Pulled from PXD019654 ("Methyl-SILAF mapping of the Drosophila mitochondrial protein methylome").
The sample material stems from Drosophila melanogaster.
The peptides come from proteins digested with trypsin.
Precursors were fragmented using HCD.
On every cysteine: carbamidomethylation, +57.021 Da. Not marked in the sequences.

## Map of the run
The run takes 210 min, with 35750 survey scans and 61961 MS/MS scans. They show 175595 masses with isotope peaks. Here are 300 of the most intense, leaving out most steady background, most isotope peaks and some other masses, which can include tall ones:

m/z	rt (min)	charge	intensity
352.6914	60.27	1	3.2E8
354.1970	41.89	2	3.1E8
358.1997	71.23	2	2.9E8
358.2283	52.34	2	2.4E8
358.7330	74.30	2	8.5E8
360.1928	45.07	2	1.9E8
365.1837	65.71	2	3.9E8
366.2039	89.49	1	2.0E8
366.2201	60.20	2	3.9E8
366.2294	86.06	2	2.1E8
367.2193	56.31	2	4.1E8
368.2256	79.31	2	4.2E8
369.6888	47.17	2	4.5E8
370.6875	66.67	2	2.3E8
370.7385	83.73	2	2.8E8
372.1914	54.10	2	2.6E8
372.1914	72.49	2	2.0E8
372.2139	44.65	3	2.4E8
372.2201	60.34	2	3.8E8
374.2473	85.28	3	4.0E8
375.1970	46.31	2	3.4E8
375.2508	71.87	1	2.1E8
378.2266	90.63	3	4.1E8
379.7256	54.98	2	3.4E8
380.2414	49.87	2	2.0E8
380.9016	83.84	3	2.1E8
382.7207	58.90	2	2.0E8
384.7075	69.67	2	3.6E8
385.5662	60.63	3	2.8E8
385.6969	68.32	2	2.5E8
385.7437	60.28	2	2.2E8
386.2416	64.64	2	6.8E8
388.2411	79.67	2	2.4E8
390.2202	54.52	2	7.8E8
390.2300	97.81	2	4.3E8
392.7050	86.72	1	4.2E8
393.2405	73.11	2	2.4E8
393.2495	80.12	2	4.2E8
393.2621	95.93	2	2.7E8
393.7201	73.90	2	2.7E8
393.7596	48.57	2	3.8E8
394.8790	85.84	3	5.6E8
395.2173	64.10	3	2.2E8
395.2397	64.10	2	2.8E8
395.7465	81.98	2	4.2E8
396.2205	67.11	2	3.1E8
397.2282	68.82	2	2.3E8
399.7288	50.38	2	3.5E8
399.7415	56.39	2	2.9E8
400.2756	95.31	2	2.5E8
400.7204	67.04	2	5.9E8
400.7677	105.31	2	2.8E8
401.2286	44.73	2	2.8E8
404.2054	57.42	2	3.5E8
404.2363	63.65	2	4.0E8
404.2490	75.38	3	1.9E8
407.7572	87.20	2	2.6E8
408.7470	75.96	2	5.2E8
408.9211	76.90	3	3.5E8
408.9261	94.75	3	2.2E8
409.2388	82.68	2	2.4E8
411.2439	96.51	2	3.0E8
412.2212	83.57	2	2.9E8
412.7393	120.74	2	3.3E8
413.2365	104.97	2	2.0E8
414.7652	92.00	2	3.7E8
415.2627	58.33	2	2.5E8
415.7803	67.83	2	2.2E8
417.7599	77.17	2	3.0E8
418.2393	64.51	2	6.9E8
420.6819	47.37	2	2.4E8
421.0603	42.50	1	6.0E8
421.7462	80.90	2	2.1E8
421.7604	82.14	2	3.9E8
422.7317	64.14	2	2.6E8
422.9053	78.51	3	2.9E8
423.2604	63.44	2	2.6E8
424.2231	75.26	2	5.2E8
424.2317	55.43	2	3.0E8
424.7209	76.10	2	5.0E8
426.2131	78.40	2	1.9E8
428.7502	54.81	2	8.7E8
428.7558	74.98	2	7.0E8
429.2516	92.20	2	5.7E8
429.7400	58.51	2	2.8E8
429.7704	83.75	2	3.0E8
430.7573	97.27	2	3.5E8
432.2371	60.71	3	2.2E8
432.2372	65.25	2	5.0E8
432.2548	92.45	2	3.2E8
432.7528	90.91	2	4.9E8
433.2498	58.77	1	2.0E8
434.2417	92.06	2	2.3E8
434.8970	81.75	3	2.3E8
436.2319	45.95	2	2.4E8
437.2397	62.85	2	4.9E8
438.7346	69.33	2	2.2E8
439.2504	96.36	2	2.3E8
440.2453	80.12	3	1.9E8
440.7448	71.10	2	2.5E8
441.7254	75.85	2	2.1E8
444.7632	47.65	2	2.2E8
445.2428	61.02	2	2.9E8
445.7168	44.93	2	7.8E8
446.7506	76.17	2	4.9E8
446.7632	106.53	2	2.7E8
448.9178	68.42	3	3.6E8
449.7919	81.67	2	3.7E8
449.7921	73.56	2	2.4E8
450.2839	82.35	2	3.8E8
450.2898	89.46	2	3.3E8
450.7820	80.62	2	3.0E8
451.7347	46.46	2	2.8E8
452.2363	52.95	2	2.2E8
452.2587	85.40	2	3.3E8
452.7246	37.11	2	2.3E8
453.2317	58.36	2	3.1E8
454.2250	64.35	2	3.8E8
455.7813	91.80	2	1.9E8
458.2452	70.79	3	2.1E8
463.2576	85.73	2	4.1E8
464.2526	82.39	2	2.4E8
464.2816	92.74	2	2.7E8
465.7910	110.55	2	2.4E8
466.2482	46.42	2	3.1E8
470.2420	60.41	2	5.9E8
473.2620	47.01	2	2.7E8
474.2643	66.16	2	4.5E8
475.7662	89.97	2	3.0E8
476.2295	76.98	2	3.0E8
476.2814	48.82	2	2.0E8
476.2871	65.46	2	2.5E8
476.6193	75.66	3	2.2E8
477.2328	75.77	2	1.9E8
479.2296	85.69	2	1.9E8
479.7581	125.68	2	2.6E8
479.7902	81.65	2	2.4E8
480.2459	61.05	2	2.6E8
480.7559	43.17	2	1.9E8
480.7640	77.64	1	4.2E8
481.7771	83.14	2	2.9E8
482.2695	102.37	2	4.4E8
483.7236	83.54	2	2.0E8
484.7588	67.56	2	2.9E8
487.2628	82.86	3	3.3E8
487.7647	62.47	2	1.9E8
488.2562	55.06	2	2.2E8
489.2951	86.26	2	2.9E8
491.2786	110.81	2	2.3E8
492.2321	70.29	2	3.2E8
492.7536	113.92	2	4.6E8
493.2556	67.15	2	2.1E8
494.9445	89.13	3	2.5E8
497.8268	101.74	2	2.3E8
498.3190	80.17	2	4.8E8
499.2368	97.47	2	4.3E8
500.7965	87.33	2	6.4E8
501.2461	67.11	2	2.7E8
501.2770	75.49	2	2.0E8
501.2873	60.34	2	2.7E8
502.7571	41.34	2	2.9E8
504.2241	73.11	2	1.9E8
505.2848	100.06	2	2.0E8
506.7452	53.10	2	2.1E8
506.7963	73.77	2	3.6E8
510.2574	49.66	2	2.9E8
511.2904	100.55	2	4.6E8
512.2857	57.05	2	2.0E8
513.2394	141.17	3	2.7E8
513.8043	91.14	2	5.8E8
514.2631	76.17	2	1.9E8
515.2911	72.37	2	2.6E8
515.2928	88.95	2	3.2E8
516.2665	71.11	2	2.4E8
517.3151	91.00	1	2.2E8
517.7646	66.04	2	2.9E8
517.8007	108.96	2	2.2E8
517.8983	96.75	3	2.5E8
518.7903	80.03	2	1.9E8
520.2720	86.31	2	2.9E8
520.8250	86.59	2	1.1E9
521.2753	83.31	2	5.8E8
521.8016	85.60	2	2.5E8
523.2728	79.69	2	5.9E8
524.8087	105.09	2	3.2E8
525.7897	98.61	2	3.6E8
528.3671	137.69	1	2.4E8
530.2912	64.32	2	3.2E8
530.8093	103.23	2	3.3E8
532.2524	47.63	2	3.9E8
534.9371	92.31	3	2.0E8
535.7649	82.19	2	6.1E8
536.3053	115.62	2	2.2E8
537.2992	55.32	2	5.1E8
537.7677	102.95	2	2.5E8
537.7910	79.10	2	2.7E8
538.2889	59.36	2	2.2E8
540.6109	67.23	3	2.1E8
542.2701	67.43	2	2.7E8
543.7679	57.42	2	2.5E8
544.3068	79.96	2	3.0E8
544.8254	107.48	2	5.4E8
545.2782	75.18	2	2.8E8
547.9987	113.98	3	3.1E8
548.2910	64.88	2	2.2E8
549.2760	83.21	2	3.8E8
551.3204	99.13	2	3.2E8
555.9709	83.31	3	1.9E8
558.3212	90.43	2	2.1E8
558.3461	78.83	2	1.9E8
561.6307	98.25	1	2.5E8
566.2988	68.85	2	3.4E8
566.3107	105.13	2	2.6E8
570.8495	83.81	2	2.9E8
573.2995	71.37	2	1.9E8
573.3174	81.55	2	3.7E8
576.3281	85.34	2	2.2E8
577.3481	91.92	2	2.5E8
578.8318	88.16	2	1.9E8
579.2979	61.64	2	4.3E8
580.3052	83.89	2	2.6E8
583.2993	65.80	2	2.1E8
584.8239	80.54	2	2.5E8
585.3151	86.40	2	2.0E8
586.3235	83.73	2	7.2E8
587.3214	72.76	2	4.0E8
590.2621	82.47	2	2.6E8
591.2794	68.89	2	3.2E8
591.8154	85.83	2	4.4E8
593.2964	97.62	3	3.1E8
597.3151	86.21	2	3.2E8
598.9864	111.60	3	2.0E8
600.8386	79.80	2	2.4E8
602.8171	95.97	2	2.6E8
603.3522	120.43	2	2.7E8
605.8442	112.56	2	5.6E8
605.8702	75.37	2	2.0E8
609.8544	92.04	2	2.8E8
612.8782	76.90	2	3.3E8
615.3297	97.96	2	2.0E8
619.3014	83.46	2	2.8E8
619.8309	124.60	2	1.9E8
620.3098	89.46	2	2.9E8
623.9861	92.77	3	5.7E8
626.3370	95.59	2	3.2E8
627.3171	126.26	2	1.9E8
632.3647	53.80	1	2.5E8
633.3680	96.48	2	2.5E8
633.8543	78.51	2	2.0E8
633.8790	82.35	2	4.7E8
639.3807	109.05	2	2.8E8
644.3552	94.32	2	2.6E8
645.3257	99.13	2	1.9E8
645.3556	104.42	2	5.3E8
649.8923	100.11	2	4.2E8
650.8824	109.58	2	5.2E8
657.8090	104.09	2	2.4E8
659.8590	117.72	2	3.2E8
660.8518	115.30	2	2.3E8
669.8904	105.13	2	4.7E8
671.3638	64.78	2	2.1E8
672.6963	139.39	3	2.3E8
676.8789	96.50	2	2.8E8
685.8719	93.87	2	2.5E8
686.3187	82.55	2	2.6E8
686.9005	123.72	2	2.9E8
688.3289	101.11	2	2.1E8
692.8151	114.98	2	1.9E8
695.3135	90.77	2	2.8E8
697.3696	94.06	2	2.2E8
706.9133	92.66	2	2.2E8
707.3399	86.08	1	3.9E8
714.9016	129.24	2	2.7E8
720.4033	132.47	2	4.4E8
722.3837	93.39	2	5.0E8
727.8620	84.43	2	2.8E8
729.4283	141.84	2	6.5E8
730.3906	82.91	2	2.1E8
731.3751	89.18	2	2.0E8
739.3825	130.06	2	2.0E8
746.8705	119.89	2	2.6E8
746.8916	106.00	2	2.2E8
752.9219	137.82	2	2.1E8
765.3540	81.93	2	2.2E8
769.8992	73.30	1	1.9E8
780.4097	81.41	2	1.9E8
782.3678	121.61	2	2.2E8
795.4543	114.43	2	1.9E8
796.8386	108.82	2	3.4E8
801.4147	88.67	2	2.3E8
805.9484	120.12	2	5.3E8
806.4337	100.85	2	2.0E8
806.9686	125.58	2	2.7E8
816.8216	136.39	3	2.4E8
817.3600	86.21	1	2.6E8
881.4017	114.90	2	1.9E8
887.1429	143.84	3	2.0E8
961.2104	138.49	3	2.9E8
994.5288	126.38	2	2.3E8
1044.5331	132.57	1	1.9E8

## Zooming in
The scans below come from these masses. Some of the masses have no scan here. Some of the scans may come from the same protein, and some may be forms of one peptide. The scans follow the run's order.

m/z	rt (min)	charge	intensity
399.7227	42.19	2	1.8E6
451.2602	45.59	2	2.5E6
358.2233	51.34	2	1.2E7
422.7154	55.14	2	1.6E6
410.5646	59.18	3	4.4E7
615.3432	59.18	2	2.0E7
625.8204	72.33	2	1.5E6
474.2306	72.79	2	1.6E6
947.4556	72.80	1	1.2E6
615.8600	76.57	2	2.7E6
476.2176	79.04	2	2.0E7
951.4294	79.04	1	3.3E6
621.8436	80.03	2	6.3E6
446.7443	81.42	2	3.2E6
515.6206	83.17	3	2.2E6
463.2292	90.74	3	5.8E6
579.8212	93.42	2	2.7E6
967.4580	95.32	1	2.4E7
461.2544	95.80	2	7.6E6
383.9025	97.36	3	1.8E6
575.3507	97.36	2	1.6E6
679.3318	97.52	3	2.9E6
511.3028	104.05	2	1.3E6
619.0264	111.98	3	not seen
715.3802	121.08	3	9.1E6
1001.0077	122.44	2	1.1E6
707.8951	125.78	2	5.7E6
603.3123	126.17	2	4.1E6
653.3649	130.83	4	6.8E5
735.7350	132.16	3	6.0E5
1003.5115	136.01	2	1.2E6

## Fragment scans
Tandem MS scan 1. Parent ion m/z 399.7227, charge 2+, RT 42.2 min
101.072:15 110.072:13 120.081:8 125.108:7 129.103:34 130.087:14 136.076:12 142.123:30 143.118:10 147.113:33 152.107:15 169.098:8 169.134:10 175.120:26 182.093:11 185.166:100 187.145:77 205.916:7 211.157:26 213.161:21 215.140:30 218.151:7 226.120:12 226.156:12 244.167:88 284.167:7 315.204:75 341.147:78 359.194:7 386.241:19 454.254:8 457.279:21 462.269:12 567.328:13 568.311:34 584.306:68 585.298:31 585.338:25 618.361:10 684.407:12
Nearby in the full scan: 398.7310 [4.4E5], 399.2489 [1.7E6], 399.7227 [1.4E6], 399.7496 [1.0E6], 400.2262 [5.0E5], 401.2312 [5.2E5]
Peaks accounted for: y1 +K = 147.113; y2 +P = 244.167; y3 +D = 359.194; y5 +PQ = 584.306; b2 +LT = 215.140; y1-H2O = 129.103; y1-NH3 = 130.087; y2-H2O = 226.156; a2 = 187.145; internal-PQD = 341.147; immonium Q = 101.072
Peptide: LTPQDPK [high, 95%]
Protein: LD11952p (CG7675-RB, D0IQ98)

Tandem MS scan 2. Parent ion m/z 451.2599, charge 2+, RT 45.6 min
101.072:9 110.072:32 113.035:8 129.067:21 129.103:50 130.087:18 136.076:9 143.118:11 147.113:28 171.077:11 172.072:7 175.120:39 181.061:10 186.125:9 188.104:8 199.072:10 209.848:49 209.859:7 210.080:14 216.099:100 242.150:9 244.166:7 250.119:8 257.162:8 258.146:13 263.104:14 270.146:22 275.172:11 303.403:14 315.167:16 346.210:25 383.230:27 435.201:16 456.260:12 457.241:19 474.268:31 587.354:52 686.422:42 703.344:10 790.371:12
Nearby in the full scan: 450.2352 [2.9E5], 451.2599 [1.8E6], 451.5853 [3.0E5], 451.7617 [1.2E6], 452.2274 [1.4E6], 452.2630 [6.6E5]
Peaks accounted for: y1 +K = 147.113; y2 +Q = 275.172; y3 +A = 346.210; y4 +Q = 474.268; y5 +I = 587.354; y6 +V = 686.422; b2 +TN = 216.099; b3 +V = 315.167; y1-H2O = 129.103; y1-NH3 = 130.087; y2-H2O = 257.162; y2-NH3 = 258.146; y4-H2O = 456.260; y4-NH3 = 457.241; b2-NH3 = 199.072; a2 = 188.104; internal-IQ = 242.150; immonium Q = 101.072
Peptide: TNVIQAQK [very high, 99%]
Protein: Complex III assembly factor LYRM7 (A2VES4)

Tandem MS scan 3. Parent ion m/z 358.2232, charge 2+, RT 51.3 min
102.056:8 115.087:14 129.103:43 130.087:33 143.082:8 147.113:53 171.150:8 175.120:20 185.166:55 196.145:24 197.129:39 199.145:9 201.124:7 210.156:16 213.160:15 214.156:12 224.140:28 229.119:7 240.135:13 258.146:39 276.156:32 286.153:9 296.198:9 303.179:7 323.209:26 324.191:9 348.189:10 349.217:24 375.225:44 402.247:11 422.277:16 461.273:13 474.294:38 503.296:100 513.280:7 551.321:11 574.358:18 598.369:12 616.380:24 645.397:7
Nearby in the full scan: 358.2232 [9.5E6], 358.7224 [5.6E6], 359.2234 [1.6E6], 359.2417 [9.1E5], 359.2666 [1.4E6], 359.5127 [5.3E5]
Peaks accounted for: y1 +K = 147.113; y3 +LD = 375.225; y4 +V = 474.294; y1-H2O = 129.103; y1-NH3 = 130.087; b3-H2O = 224.140; b4-H2O = 323.209; b6-H2O = 551.321; a3 = 214.156; parent-H2O^2 = 349.217
Peptide: AGIVLDK [high, 90%]
Protein: Alanine--tRNA ligase, cytoplasmic (AlaRS, Q9VLM8)

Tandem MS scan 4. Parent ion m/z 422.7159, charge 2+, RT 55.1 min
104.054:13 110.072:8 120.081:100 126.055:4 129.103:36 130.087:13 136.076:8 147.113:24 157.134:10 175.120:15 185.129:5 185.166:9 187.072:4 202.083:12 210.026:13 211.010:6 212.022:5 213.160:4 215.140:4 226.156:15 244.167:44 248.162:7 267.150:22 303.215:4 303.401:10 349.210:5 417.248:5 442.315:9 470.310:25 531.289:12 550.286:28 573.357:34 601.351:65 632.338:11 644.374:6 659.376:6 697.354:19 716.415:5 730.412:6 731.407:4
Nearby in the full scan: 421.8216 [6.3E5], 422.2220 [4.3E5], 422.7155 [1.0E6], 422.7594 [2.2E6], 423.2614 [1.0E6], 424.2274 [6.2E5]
Peaks accounted for: y1 +K = 147.113; y2 +T = 248.162; y3 +T = 349.210; y5 +SN = 550.286; y6 +F = 697.354; y1-H2O = 129.103; y1-NH3 = 130.087; a2 = 267.150; immonium F = 120.081
Peptide: FFSNTTK [very high, 99%]
Protein: ATP-citrate synthase (Q6AWP8)

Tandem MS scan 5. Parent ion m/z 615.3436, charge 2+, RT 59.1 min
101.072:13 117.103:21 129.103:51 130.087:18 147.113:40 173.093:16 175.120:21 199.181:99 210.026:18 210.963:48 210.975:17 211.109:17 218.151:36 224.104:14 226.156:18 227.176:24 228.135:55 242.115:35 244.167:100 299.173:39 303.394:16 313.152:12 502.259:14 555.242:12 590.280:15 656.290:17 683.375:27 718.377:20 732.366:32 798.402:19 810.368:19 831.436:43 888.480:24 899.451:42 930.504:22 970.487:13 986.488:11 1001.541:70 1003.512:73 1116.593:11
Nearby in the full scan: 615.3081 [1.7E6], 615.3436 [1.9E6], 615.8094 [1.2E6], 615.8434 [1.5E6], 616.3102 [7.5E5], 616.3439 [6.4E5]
Peaks accounted for: y1 +K = 147.113; y2 +A = 218.151; y5 +ENE = 590.280; y6 +K = 718.377; y8 +GL = 888.480; y9 +D = 1003.512; y9^2 = 502.259; y10 +I = 1116.593; b2 +II = 227.176; y1-H2O = 129.103; y1-NH3 = 130.087; y9-NH3 = 986.488; a2 = 199.181
Peptide: IIDGLKENEAK [very high, 99%]
Protein: GEO07753p1 (Dmel\CG11151, Q9VY92)

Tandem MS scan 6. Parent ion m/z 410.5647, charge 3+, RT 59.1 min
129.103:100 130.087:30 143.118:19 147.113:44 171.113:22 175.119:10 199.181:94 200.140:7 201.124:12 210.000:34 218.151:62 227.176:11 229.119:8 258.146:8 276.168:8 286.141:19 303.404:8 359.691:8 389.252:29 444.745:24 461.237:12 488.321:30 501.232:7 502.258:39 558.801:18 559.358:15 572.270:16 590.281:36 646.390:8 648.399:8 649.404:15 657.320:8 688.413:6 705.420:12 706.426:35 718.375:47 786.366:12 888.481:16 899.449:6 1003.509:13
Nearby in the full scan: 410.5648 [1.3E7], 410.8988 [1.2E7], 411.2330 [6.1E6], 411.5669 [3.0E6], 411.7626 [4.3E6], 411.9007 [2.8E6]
Same neutral mass as scan 5, at another charge and at about the same time. Recurring here: scan 5's b2, y1, y2, y5, y6, y8, y9 and y9^2.
Peaks accounted for: y1 +K = 147.113; y2 +A = 218.151; y4 +NE = 461.237; y5 +E = 590.281; y6 +K = 718.375; y6^2 = 359.691; y8 +GL = 888.481; y8^2 = 444.745; y9 +D = 1003.509; y9^2 = 502.258; y10^2 +I = 558.801; b2 +II = 227.176; y1-H2O = 129.103; y1-NH3 = 130.087; y2-H2O = 200.140; y2-NH3 = 201.124; y5-H2O = 572.270; a2 = 199.181; internal-GL-CO = 143.118; internal-GL = 171.113; internal-ID = 229.119; internal-KE = 258.146; internal-IDG = 286.141; internal-KENE = 501.232
Peptide: IIDGLKENEAK [very high, 99%]
Protein: GEO07753p1 (Dmel\CG11151, Q9VY92)

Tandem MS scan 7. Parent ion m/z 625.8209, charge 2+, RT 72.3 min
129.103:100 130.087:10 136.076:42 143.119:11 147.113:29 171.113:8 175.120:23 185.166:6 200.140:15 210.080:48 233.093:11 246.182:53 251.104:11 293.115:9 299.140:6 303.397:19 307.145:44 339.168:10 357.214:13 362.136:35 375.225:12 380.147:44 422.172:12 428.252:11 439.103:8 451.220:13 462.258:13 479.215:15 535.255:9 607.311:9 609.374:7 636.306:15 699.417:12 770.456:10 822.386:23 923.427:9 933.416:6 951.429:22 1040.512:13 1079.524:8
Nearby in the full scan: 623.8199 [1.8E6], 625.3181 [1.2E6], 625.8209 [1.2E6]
Peaks accounted for: y1 +K = 147.113; y2 +C = 307.145; y3 +D = 422.172; y4 +L = 535.255; y5 +T = 636.306; y6 +W = 822.386; y7 +E = 951.429; y8 +K = 1079.524; b2 +VA = 171.113; b4 +KE = 428.252; y1-H2O = 129.103; y1-NH3 = 130.087; y7-H2O = 933.416; a2 = 143.119
Peptide: VAKEWTLDCK selected as M+1 [very high, 99%]
Protein: GEO07753p1 (Dmel\CG11151, Q9VY92)

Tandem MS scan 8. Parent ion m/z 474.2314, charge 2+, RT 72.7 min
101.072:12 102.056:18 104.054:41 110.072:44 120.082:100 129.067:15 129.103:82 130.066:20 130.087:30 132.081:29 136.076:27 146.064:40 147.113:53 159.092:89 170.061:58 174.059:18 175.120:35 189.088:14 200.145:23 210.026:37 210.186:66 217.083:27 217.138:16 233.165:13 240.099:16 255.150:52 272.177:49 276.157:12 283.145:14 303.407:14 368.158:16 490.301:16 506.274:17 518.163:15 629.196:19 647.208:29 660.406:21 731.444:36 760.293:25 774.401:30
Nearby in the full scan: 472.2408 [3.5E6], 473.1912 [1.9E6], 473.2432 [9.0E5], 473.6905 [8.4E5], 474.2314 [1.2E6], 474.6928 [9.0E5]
Peaks accounted for: y1 +K = 147.113; y2 +E = 276.157; y6 = 774.401; b1 +(ac)-M = 174.059; y1-H2O = 129.103; y1-NH3 = 130.087; a1 = 146.064; immonium Q = 101.072; immonium E = 102.056; immonium M = 104.054
Peptide: (ac)-MEQQLEK [high, 95%]
Protein: Late endosomal/lysosomal adaptor and MAPK and MTOR activator 5 (Lamtor5, O96824)

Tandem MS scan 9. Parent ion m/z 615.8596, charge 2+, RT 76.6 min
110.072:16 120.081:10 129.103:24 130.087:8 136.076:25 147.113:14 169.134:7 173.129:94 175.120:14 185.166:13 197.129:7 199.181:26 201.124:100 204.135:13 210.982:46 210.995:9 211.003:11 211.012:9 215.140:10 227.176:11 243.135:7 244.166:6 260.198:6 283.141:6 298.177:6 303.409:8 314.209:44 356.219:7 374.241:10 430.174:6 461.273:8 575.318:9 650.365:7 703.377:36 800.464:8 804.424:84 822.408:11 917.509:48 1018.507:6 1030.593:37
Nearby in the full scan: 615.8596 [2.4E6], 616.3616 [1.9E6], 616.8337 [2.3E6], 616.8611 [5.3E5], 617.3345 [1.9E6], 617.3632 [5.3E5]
Peaks accounted for: y1 +K = 147.113; y2 +G = 204.135; y4 +GI = 374.241; y5 +S = 461.273; y6 +N = 575.318; y8 +GA = 703.377; y9 +T = 804.424; y10 +I = 917.509; y11 +I = 1030.593; b2 +TV = 201.124; b3 +I = 314.209; y1-H2O = 129.103; y1-NH3 = 130.087; a2 = 173.129; internal-IT-H2O = 197.129; internal-II-CO = 199.181; internal-IT = 215.140; internal-II = 227.176
Peptide: TVIITGANSGIGK [very high, 99%]
Protein: LD11952p (CG7675-RB, D0IQ98)

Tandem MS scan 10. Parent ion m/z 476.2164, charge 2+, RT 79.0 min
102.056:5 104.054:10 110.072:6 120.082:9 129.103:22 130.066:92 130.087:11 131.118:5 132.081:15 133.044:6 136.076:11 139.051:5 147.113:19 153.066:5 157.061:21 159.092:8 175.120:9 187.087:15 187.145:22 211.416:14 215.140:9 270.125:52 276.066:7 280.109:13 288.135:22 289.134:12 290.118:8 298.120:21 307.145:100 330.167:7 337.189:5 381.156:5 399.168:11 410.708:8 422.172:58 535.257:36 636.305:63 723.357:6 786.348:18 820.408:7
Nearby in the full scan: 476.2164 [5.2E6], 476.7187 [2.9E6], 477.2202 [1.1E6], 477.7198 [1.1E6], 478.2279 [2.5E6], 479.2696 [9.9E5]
Peaks accounted for: y1 +K = 147.113; y2 +C = 307.145; y3 +D = 422.172; y4 +L = 535.257; y5 +T = 636.305; y1-H2O = 129.103; y1-NH3 = 130.087; y2-H2O = 289.134; y2-NH3 = 290.118; b2-H2O = 298.120; b3-H2O = 399.168; a1 = 102.056; a2 = 288.135; internal-TL-CO = 187.145; internal-TL = 215.140; internal-DC = 276.066; internal-TLD = 330.167; immonium C(cam) = 133.044; immonium W = 159.092
Peptide: EWTLDCK [very high, 99%]
Protein: GEO07753p1 (Dmel\CG11151, Q9VY92)

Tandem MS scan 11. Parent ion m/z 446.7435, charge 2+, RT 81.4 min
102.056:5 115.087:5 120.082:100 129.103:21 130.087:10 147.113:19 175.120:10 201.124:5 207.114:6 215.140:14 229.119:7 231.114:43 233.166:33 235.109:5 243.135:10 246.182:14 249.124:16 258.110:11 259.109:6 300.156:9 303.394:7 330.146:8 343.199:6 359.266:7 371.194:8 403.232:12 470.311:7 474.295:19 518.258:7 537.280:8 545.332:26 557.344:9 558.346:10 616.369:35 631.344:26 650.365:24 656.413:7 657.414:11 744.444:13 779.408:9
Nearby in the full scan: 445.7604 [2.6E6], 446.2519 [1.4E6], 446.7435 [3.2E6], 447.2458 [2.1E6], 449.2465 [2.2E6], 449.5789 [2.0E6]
Peaks accounted for: y1 +K = 147.113; y2 +V = 246.182; y3 +I = 359.266; y4 +D = 474.295; y5 +A = 545.332; y6 +A = 616.369; y1-H2O = 129.103; y1-NH3 = 130.087; b2-H2O = 259.109; b3-H2O = 330.146; a1 = 102.056; a2 = 249.124; internal-DI-CO = 201.124; internal-DI = 229.119; internal-AAD = 258.110; internal-ADI = 300.156; internal-AADI = 371.194; immonium F = 120.082
Peptide: EFAADIVK [very high, 99%]
Protein: LD11952p (CG7675-RB, D0IQ98)

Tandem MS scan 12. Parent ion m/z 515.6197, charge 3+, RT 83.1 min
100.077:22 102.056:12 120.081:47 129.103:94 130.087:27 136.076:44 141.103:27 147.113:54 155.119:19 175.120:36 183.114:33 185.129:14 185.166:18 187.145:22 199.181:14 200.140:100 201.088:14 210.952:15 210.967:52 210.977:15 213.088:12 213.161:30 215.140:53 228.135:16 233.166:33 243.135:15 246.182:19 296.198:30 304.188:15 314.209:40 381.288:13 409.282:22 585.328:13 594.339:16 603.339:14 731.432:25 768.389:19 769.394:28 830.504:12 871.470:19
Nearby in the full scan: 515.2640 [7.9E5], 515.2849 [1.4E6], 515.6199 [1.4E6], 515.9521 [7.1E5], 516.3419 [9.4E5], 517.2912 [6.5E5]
Peaks accounted for: y1 +K = 147.113; y2 +V = 246.182; y5 +DEI = 603.339; y6 +K = 731.432; y7 +V = 830.504; y11^2 = 594.339; b2 +NL = 228.135; y1-H2O = 129.103; y1-NH3 = 130.087; y5-H2O = 585.328; a2 = 200.140; immonium E = 102.056
Peptide: NLETANAVKDEIVK selected as M+1 [very high, 99%]
Protein: LD11952p (CG7675-RB, D0IQ98)

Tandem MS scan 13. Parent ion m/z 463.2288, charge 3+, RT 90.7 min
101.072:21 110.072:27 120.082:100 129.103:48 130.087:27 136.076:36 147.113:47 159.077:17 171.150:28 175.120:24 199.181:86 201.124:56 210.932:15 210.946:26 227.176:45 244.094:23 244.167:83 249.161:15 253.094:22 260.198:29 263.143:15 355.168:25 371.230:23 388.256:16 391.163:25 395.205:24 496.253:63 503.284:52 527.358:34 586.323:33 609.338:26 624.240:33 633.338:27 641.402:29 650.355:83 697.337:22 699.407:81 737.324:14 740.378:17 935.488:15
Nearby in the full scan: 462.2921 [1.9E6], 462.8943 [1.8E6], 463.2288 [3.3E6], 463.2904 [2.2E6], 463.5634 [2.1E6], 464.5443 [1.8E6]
Peaks accounted for: -
Peptide: unidentified
Seems to contain ions of: DAGNYEMITGYR/3 at m/z 463.88, with y1 = 175.120; b3 = 244.094; y3 = 395.205; y4 = 496.253; y5 = 609.338; y6 = 740.378

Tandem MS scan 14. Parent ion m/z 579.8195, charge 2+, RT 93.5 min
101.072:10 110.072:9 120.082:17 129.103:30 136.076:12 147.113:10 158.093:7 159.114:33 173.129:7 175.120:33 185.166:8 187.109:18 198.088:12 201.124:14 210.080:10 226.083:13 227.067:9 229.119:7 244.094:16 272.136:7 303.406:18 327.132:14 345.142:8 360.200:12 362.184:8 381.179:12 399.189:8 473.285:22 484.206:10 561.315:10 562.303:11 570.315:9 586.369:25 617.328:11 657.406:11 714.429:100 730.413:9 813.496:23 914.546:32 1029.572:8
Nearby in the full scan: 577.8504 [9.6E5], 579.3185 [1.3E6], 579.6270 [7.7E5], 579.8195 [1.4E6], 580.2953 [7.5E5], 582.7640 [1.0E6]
Peaks accounted for: y1 +R = 175.120; y3 +AN = 360.200; y4 +L = 473.285; y5 +L = 586.369; y6 +A = 657.406; y7 +G = 714.429; y8 +V = 813.496; y9 +T = 914.546; y10 +D = 1029.572; b2 +QD = 244.094; b3 +T = 345.142; y1-NH3 = 158.093; y2-NH3 = 272.136; b2-H2O = 226.083; b2-NH3 = 227.067; b3-H2O = 327.132; b5-NH3 = 484.206; a1 = 101.072; parent-H2O^2 = 570.315; internal-TV-CO = 173.129; internal-TV = 201.124
Peptide: QDTVGALLANR selected as M+1 [very high, 99%]
Protein: Late endosomal/lysosomal adaptor and MAPK and MTOR activator 5 (Lamtor5, O96824)

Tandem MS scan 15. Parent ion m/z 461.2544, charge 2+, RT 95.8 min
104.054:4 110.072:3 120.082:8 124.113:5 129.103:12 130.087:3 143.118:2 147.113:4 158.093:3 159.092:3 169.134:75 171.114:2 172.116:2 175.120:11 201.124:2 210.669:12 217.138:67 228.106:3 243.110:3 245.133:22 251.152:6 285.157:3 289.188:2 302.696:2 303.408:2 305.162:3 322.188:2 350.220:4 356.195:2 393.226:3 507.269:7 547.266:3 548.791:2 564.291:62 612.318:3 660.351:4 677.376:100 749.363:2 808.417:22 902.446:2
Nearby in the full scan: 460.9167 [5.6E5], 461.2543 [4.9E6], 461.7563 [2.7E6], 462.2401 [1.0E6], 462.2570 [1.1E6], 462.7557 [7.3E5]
Peaks accounted for: y1 +R = 175.120; y2 +F = 322.188; y3 +A = 393.226; y4 +N = 507.269; y5 +G = 564.291; y6 +I = 677.376; y7 +M = 808.417; b2 +LM = 245.133; y1-NH3 = 158.093; y2-NH3 = 305.162; y5-NH3 = 547.266; y6-NH3 = 660.351; a2 = 217.138; internal-IG-CO = 143.118; internal-IG = 171.114; internal-GNA = 243.110; internal-IGN = 285.157; internal-IGNA = 356.195; immonium M = 104.054; immonium F = 120.082
Peptide: LMIGNAFR [very high, 99%]
Protein: NADH dehydrogenase [ubiquinone] 1 alpha subcomplex subunit 1 (Q8SXW2)

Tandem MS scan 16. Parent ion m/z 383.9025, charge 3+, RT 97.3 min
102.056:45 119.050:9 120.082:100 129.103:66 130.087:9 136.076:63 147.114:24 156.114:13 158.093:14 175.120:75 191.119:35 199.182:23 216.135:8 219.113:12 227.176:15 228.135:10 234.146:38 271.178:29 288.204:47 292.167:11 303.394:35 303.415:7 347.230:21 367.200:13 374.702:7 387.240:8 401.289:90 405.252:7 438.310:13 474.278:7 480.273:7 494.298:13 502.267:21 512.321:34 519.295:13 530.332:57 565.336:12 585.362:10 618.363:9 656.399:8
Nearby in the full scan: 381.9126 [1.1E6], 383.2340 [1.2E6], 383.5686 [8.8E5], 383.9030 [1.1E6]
Peaks accounted for: y1 +K = 147.114; y2 +S = 234.146; y3 +L = 347.230; y4 +F = 494.298; y5 +A = 565.336; b5 = 585.362; b6 +A = 656.399; y1-H2O = 129.103; y1-NH3 = 130.087; y2-H2O = 216.135; b4-H2O = 438.310; immonium E = 102.056; immonium F = 120.082
Peptide: KLLTEAFLSK [very high, 99%]
Protein: Alpha-methylacyl-CoA racemase, isoform A (Amacr, Q9VIK0)

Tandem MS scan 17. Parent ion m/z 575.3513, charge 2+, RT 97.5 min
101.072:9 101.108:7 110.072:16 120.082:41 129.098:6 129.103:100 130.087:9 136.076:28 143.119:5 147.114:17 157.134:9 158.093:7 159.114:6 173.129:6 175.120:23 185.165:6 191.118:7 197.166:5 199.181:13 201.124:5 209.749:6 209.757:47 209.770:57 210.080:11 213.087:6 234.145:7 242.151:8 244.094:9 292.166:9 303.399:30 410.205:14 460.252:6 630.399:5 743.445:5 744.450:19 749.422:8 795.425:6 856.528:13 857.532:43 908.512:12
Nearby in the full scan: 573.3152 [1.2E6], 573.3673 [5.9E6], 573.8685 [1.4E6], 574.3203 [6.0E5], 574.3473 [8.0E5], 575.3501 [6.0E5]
Peaks accounted for: y1 +K = 147.114; y2 +S = 234.145; y7 = 795.425; y8 +L = 908.512; y1-H2O = 129.103; y1-NH3 = 130.087; a1 = 101.108; immonium F = 120.082
Peptide: KLLTEAFLSK [high, 90%]
Protein: Alpha-methylacyl-CoA racemase, isoform A (Amacr, Q9VIK0)

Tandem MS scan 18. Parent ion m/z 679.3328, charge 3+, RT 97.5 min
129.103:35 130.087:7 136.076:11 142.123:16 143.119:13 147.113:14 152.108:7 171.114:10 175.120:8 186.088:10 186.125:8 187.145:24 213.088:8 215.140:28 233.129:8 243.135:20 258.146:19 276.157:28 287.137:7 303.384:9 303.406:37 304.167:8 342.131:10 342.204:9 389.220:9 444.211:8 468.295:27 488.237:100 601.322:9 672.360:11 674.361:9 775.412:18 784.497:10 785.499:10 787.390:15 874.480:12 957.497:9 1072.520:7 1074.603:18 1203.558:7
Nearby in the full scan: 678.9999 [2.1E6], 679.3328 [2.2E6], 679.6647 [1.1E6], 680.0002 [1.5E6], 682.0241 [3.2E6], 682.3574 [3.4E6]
Peaks accounted for: y1 +K = 147.113; y2 +E = 276.157; y4 +PD = 488.237; y5 +I = 601.322; y6 +A = 672.360; y7 +D = 787.390; y9 +GL = 957.497; y10 +N(deam) = 1072.520; y11 +M = 1203.558; b2 +LT = 215.140; b4 +DN = 444.211; y1-H2O = 129.103; y1-NH3 = 130.087; y2-H2O = 258.146; a2 = 187.145; internal-GL-CO = 143.119; internal-GL = 171.114; internal-PD = 213.088; internal-PDE = 342.131; internal-PYK = 389.220; immonium Y = 136.076
Peptide: LTDNPYKMN(deam)GLDAIPDEK selected as M+1 [high, 90%]
Protein: NADH dehydrogenase [ubiquinone] 1 alpha subcomplex subunit 1 (Q8SXW2)

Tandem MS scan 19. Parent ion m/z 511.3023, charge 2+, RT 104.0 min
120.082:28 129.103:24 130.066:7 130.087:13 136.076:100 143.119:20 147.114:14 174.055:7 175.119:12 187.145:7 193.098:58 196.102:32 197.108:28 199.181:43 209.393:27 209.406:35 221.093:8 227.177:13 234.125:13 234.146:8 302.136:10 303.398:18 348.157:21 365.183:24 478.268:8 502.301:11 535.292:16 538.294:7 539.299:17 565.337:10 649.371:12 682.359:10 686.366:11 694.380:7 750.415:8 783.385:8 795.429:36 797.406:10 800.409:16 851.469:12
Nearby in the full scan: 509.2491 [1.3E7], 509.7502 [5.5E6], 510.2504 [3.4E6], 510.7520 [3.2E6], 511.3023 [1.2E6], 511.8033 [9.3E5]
Relative to scan 16, the neutral mass is about 128.10 Da lighter. Recurring here: that scan's y1, y2 and y5.
Peaks accounted for: y1 +K = 147.114; y2 +S = 234.146; y5 +AFL = 565.337; y6 +E = 694.380; y7 +T = 795.429; b2 +LL = 227.177; y1-H2O = 129.103; y1-NH3 = 130.087; a2 = 199.181; parent-H2O^2 = 502.301; internal-TEA = 302.136; internal-EAF = 348.157; immonium F = 120.082
Peptide: LLTEAFLSK [very high, 99%]
Protein: Alpha-methylacyl-CoA racemase, isoform A (Amacr, Q9VIK0)

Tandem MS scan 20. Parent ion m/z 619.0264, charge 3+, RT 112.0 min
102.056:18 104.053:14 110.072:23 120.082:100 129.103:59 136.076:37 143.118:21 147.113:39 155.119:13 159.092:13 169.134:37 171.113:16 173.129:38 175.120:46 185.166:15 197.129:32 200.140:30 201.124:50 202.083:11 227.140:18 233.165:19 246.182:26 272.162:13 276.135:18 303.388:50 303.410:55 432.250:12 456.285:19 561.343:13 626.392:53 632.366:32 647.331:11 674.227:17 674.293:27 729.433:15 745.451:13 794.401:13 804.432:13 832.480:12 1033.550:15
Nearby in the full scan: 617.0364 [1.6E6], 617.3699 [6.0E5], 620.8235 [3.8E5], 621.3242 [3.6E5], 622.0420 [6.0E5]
Peaks accounted for: y1 +K = 147.113; y2 +V = 246.182; y4 +AD = 432.250; y6 +SL = 632.366; y7 +L = 745.451; y8 +S = 832.480; y10 +NS = 1033.550; b2 +AV = 171.113; b6 = 626.392; y1-H2O = 129.103; a2 = 143.118; internal-SLA = 272.162; internal-VKLD = 456.285
Peptide: AVKLDVPVNSSLSLADVK [very high, 99%]
Protein: ATP-citrate synthase (Q6AWP8)

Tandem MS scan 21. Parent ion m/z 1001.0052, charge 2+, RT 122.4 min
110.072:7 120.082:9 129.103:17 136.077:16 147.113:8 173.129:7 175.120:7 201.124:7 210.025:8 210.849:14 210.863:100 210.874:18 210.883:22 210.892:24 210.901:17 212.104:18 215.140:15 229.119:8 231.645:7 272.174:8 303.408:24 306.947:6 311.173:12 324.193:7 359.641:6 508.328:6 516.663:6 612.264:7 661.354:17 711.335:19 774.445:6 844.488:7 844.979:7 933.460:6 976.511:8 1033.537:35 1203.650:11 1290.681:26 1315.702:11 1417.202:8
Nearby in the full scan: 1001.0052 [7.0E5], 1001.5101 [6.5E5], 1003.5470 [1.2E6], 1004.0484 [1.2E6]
Peaks accounted for: y1 +K = 147.113; y6 = 661.354; y7 +I = 774.445; y9 +MA = 976.511; y10 +G = 1033.537; y12 +GI = 1203.650; y13 +S = 1290.681; b6 = 612.264; b7 +V = 711.335; y1-H2O = 129.103; y2-NH3 = 201.124; internal-PNV = 311.173
Peptide: GDIDPNVSGIGMAISEQVAK [high, 90%]
Protein: Late endosomal/lysosomal adaptor and MAPK and MTOR activator 5 (Lamtor5, O96824)

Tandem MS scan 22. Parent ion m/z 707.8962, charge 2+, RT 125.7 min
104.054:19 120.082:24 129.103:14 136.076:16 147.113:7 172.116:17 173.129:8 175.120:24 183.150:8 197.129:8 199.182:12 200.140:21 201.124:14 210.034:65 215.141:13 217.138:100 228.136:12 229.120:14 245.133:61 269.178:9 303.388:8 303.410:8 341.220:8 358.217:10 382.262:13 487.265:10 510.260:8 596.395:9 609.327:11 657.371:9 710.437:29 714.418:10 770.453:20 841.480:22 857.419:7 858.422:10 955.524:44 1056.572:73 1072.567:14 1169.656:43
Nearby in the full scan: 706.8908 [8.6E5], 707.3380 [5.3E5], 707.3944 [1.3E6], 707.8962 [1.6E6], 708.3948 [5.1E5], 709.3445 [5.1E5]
Peaks accounted for: y1 +R = 175.120; y6 = 714.418; y10 = 1072.567; b2 +DL = 229.120; a2 = 201.124
Peptide: DLLDSGVLSLPER selected as M+1 [low, 40%]
Protein: Alpha-methylacyl-CoA racemase, isoform A (Amacr, Q9VIK0), if the peptide is right

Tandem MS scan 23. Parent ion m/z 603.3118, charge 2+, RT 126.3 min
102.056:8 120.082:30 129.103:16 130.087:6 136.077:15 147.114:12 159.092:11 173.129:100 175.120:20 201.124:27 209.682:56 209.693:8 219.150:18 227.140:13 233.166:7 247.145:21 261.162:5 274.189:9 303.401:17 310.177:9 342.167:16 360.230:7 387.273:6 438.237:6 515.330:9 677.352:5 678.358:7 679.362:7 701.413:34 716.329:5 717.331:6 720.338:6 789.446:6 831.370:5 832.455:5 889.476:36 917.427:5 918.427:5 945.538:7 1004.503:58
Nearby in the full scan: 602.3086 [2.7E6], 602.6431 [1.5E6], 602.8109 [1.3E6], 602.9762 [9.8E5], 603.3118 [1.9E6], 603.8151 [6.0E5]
Peaks accounted for: y1 +R = 175.120; y2 +V = 274.189; y3 +L = 387.273; y4 +Q = 515.330; y5 +W = 701.413; y6 +M = 832.455; y7 +G = 889.476; y8 +D = 1004.503; b2 +SL = 201.124; a2 = 173.129; immonium W = 159.092
Peptide: SLDGMWQLVR selected as M+1 [very high, 99%]
Protein: Beta-glucuronidase (betaGlu, Q9V9T9)

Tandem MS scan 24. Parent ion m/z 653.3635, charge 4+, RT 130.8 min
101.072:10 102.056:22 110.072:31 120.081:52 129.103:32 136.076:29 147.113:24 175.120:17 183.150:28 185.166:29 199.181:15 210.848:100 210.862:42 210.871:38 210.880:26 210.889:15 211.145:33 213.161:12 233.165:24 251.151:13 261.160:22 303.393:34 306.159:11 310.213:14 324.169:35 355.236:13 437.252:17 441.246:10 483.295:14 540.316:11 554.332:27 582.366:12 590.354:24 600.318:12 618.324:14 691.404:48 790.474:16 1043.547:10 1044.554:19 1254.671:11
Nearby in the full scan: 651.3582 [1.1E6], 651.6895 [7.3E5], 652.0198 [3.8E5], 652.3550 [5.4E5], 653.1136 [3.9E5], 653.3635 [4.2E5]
Peaks accounted for: y1 +K = 147.113; y5 = 590.354; y6 +T = 691.404; y7 +V = 790.474; b3 +SVH = 324.169; b4 +L = 437.252; b5 +Y = 600.318; y1-H2O = 129.103; b3-H2O = 306.159; immonium Q = 101.072; immonium E = 102.056; immonium H = 110.072; immonium Y = 136.076
Peptide: SVHLYTTPLLHISDLEVTTQLTK selected as M+1 [high, 90%]
Protein: Beta-glucuronidase (betaGlu, Q9V9T9)

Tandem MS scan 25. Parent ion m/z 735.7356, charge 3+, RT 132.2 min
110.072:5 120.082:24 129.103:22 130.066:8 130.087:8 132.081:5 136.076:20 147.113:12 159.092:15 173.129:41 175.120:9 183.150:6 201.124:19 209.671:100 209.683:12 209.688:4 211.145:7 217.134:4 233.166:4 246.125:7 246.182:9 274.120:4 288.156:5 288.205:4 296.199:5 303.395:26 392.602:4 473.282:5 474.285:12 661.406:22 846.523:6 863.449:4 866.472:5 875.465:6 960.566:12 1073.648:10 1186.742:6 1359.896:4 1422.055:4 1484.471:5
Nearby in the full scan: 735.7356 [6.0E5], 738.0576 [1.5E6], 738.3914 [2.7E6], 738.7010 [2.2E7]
Peaks accounted for: y1 +R = 175.120; y2 +L = 288.205; y5 +PLY = 661.406; y7 +GK = 846.523; y8 +N = 960.566; y9 +L = 1073.648; y10 +L = 1186.742; b2 +SL = 201.124; b3 +S = 288.156; a2 = 173.129; immonium Y = 136.076; immonium W = 159.092
Peptide: SLSWDNDSLLLNGKPLYLR selected as M+1 [high, 85%]; else SLSWDN(deam)DSLLLNGKPLYLR [very low, 15%]
Protein: Beta-glucuronidase (betaGlu, Q9V9T9)

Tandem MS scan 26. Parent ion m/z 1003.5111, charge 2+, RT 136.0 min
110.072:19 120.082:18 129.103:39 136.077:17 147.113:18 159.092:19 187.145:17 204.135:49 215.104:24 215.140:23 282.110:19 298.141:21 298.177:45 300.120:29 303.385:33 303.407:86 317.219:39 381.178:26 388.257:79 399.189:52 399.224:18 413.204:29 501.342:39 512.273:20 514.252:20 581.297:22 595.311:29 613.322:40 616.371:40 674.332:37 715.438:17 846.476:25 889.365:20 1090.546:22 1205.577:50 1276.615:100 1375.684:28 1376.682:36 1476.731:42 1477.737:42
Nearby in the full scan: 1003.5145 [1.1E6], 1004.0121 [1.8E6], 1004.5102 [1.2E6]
Peaks accounted for: y1 +K = 147.113; y2 +G = 204.135; y3 +L = 317.219; y4 +A = 388.257; y5 +I = 501.342; y6 +D = 616.371; y7 +V = 715.438; y8 +M = 846.476; y10 +ED = 1090.546; y11 +D = 1205.577; y12 +A = 1276.615; y13 +V = 1375.684; y14 +T = 1476.731; b2 +VD = 215.104; y1-H2O = 129.103; b3-H2O = 298.141; b4-H2O = 399.189; b5-H2O = 512.273; b6-H2O = 613.322; internal-TL-CO = 187.145; internal-TL = 215.140; internal-VDIA = 399.224; y13 iso1 = 1376.682; y14 iso1 = 1477.737
Peptide: VDTTLTVADEDMVDIALGK [very high, 99%]
Protein: GEO07753p1 (Dmel\CG11151, Q9VY92)

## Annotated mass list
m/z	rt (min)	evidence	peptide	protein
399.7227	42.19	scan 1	LTPQDPK	LD11952p (D0IQ98)
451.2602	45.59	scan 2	TNVIQAQK	Complex III assembly factor LYRM7 (A2VES4)
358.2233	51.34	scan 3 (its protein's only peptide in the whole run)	AGIVLDK	AlaRS (rests on one peptide)
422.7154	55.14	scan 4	FFSNTTK	ATP-citrate synthase (Q6AWP8)
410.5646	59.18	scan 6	IIDGLKENEAK	GEO07753p1 (Q9VY92)
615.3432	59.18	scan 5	IIDGLKENEAK	GEO07753p1 (Q9VY92)
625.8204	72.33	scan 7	VAKEWTLDCK selected as M+1	GEO07753p1 (Q9VY92)
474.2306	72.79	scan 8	(ac)-MEQQLEK	Lamtor5
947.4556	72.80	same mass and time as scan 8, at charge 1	(ac)-MEQQLEK	Lamtor5
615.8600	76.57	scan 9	TVIITGANSGIGK	LD11952p (D0IQ98)
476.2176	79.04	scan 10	EWTLDCK	GEO07753p1 (Q9VY92)
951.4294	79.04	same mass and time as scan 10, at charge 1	EWTLDCK	GEO07753p1 (Q9VY92)
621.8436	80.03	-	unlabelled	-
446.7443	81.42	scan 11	EFAADIVK	LD11952p (D0IQ98)
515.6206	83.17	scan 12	NLETANAVKDEIVK selected as M+1	LD11952p (D0IQ98)
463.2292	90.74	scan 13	unlabelled	-
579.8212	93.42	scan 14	QDTVGALLANR selected as M+1	Lamtor5
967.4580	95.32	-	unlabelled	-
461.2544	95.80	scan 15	LMIGNAFR	NADH dehydrogenase [ubiquinone] 1 alpha subcomplex subunit 1 (Q8SXW2)
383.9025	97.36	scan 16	KLLTEAFLSK	Amacr
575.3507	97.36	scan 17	KLLTEAFLSK	Amacr
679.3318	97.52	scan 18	LTDNPYKMN(deam)GLDAIPDEK selected as M+1	NADH dehydrogenase [ubiquinone] 1 alpha subcomplex subunit 1 (Q8SXW2)
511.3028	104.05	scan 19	LLTEAFLSK	Amacr
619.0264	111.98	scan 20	AVKLDVPVNSSLSLADVK	ATP-citrate synthase (Q6AWP8)
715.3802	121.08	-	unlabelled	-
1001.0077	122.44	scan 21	GDIDPNVSGIGMAISEQVAK	Lamtor5
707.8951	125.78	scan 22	DLLDSGVLSLPER selected as M+1 (only a guess)	Amacr, if the peptide is right
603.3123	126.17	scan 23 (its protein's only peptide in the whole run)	SLDGMWQLVR selected as M+1	betaGlu (rests on one peptide)
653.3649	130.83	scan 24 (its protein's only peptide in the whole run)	SVHLYTTPLLHISDLEVTTQLTK selected as M+1	betaGlu (rests on one peptide)
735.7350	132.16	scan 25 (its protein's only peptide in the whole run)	SLSWDNDSLLLNGKPLYLR selected as M+1	betaGlu (rests on one peptide)
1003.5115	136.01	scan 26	VDTTLTVADEDMVDIALGK	GEO07753p1 (Q9VY92)

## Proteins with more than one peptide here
- Scans 1, 9, 11 and 12: 4 peptides of LD11952p (CG7675-RB, D0IQ98). These scans cover residues 88-100, 119-132, 154-161 and 363-369 of its 370 residues.
- Scans 4 and 20: 2 peptides of ATP-citrate synthase (Q6AWP8). These scans cover residues 149-166 and 504-510 of its 1112 residues.
- Scans 5, 6, 7, 10 and 26: 4 peptides of GEO07753p1 (Dmel\CG11151, Q9VY92). These scans cover residues 12-22, 40-49 and 63-81 of its 115 residues.
- Scans 8, 14 and 21: 3 peptides of Late endosomal/lysosomal adaptor and MAPK and MTOR activator 5 (Lamtor5, O96824). These scans cover residues 1-7, 16-26 and 35-54 of its 100 residues.
- Scans 15 and 18: 2 peptides of NADH dehydrogenase [ubiquinone] 1 alpha subcomplex subunit 1 (Q8SXW2). These scans cover residues 29-36 and 54-71 of its 73 residues.
- Scans 16, 17 and 19: 2 peptides of Alpha-methylacyl-CoA racemase, isoform A (Amacr, Q9VIK0). These scans cover residues 266-275 of its 373 residues. Scan 22 may belong here too.
- Scans 23, 24 and 25: 3 peptides of Beta-glucuronidase (betaGlu, Q9V9T9). These scans cover residues 69-78, 238-260 and 362-380 of its 686 residues.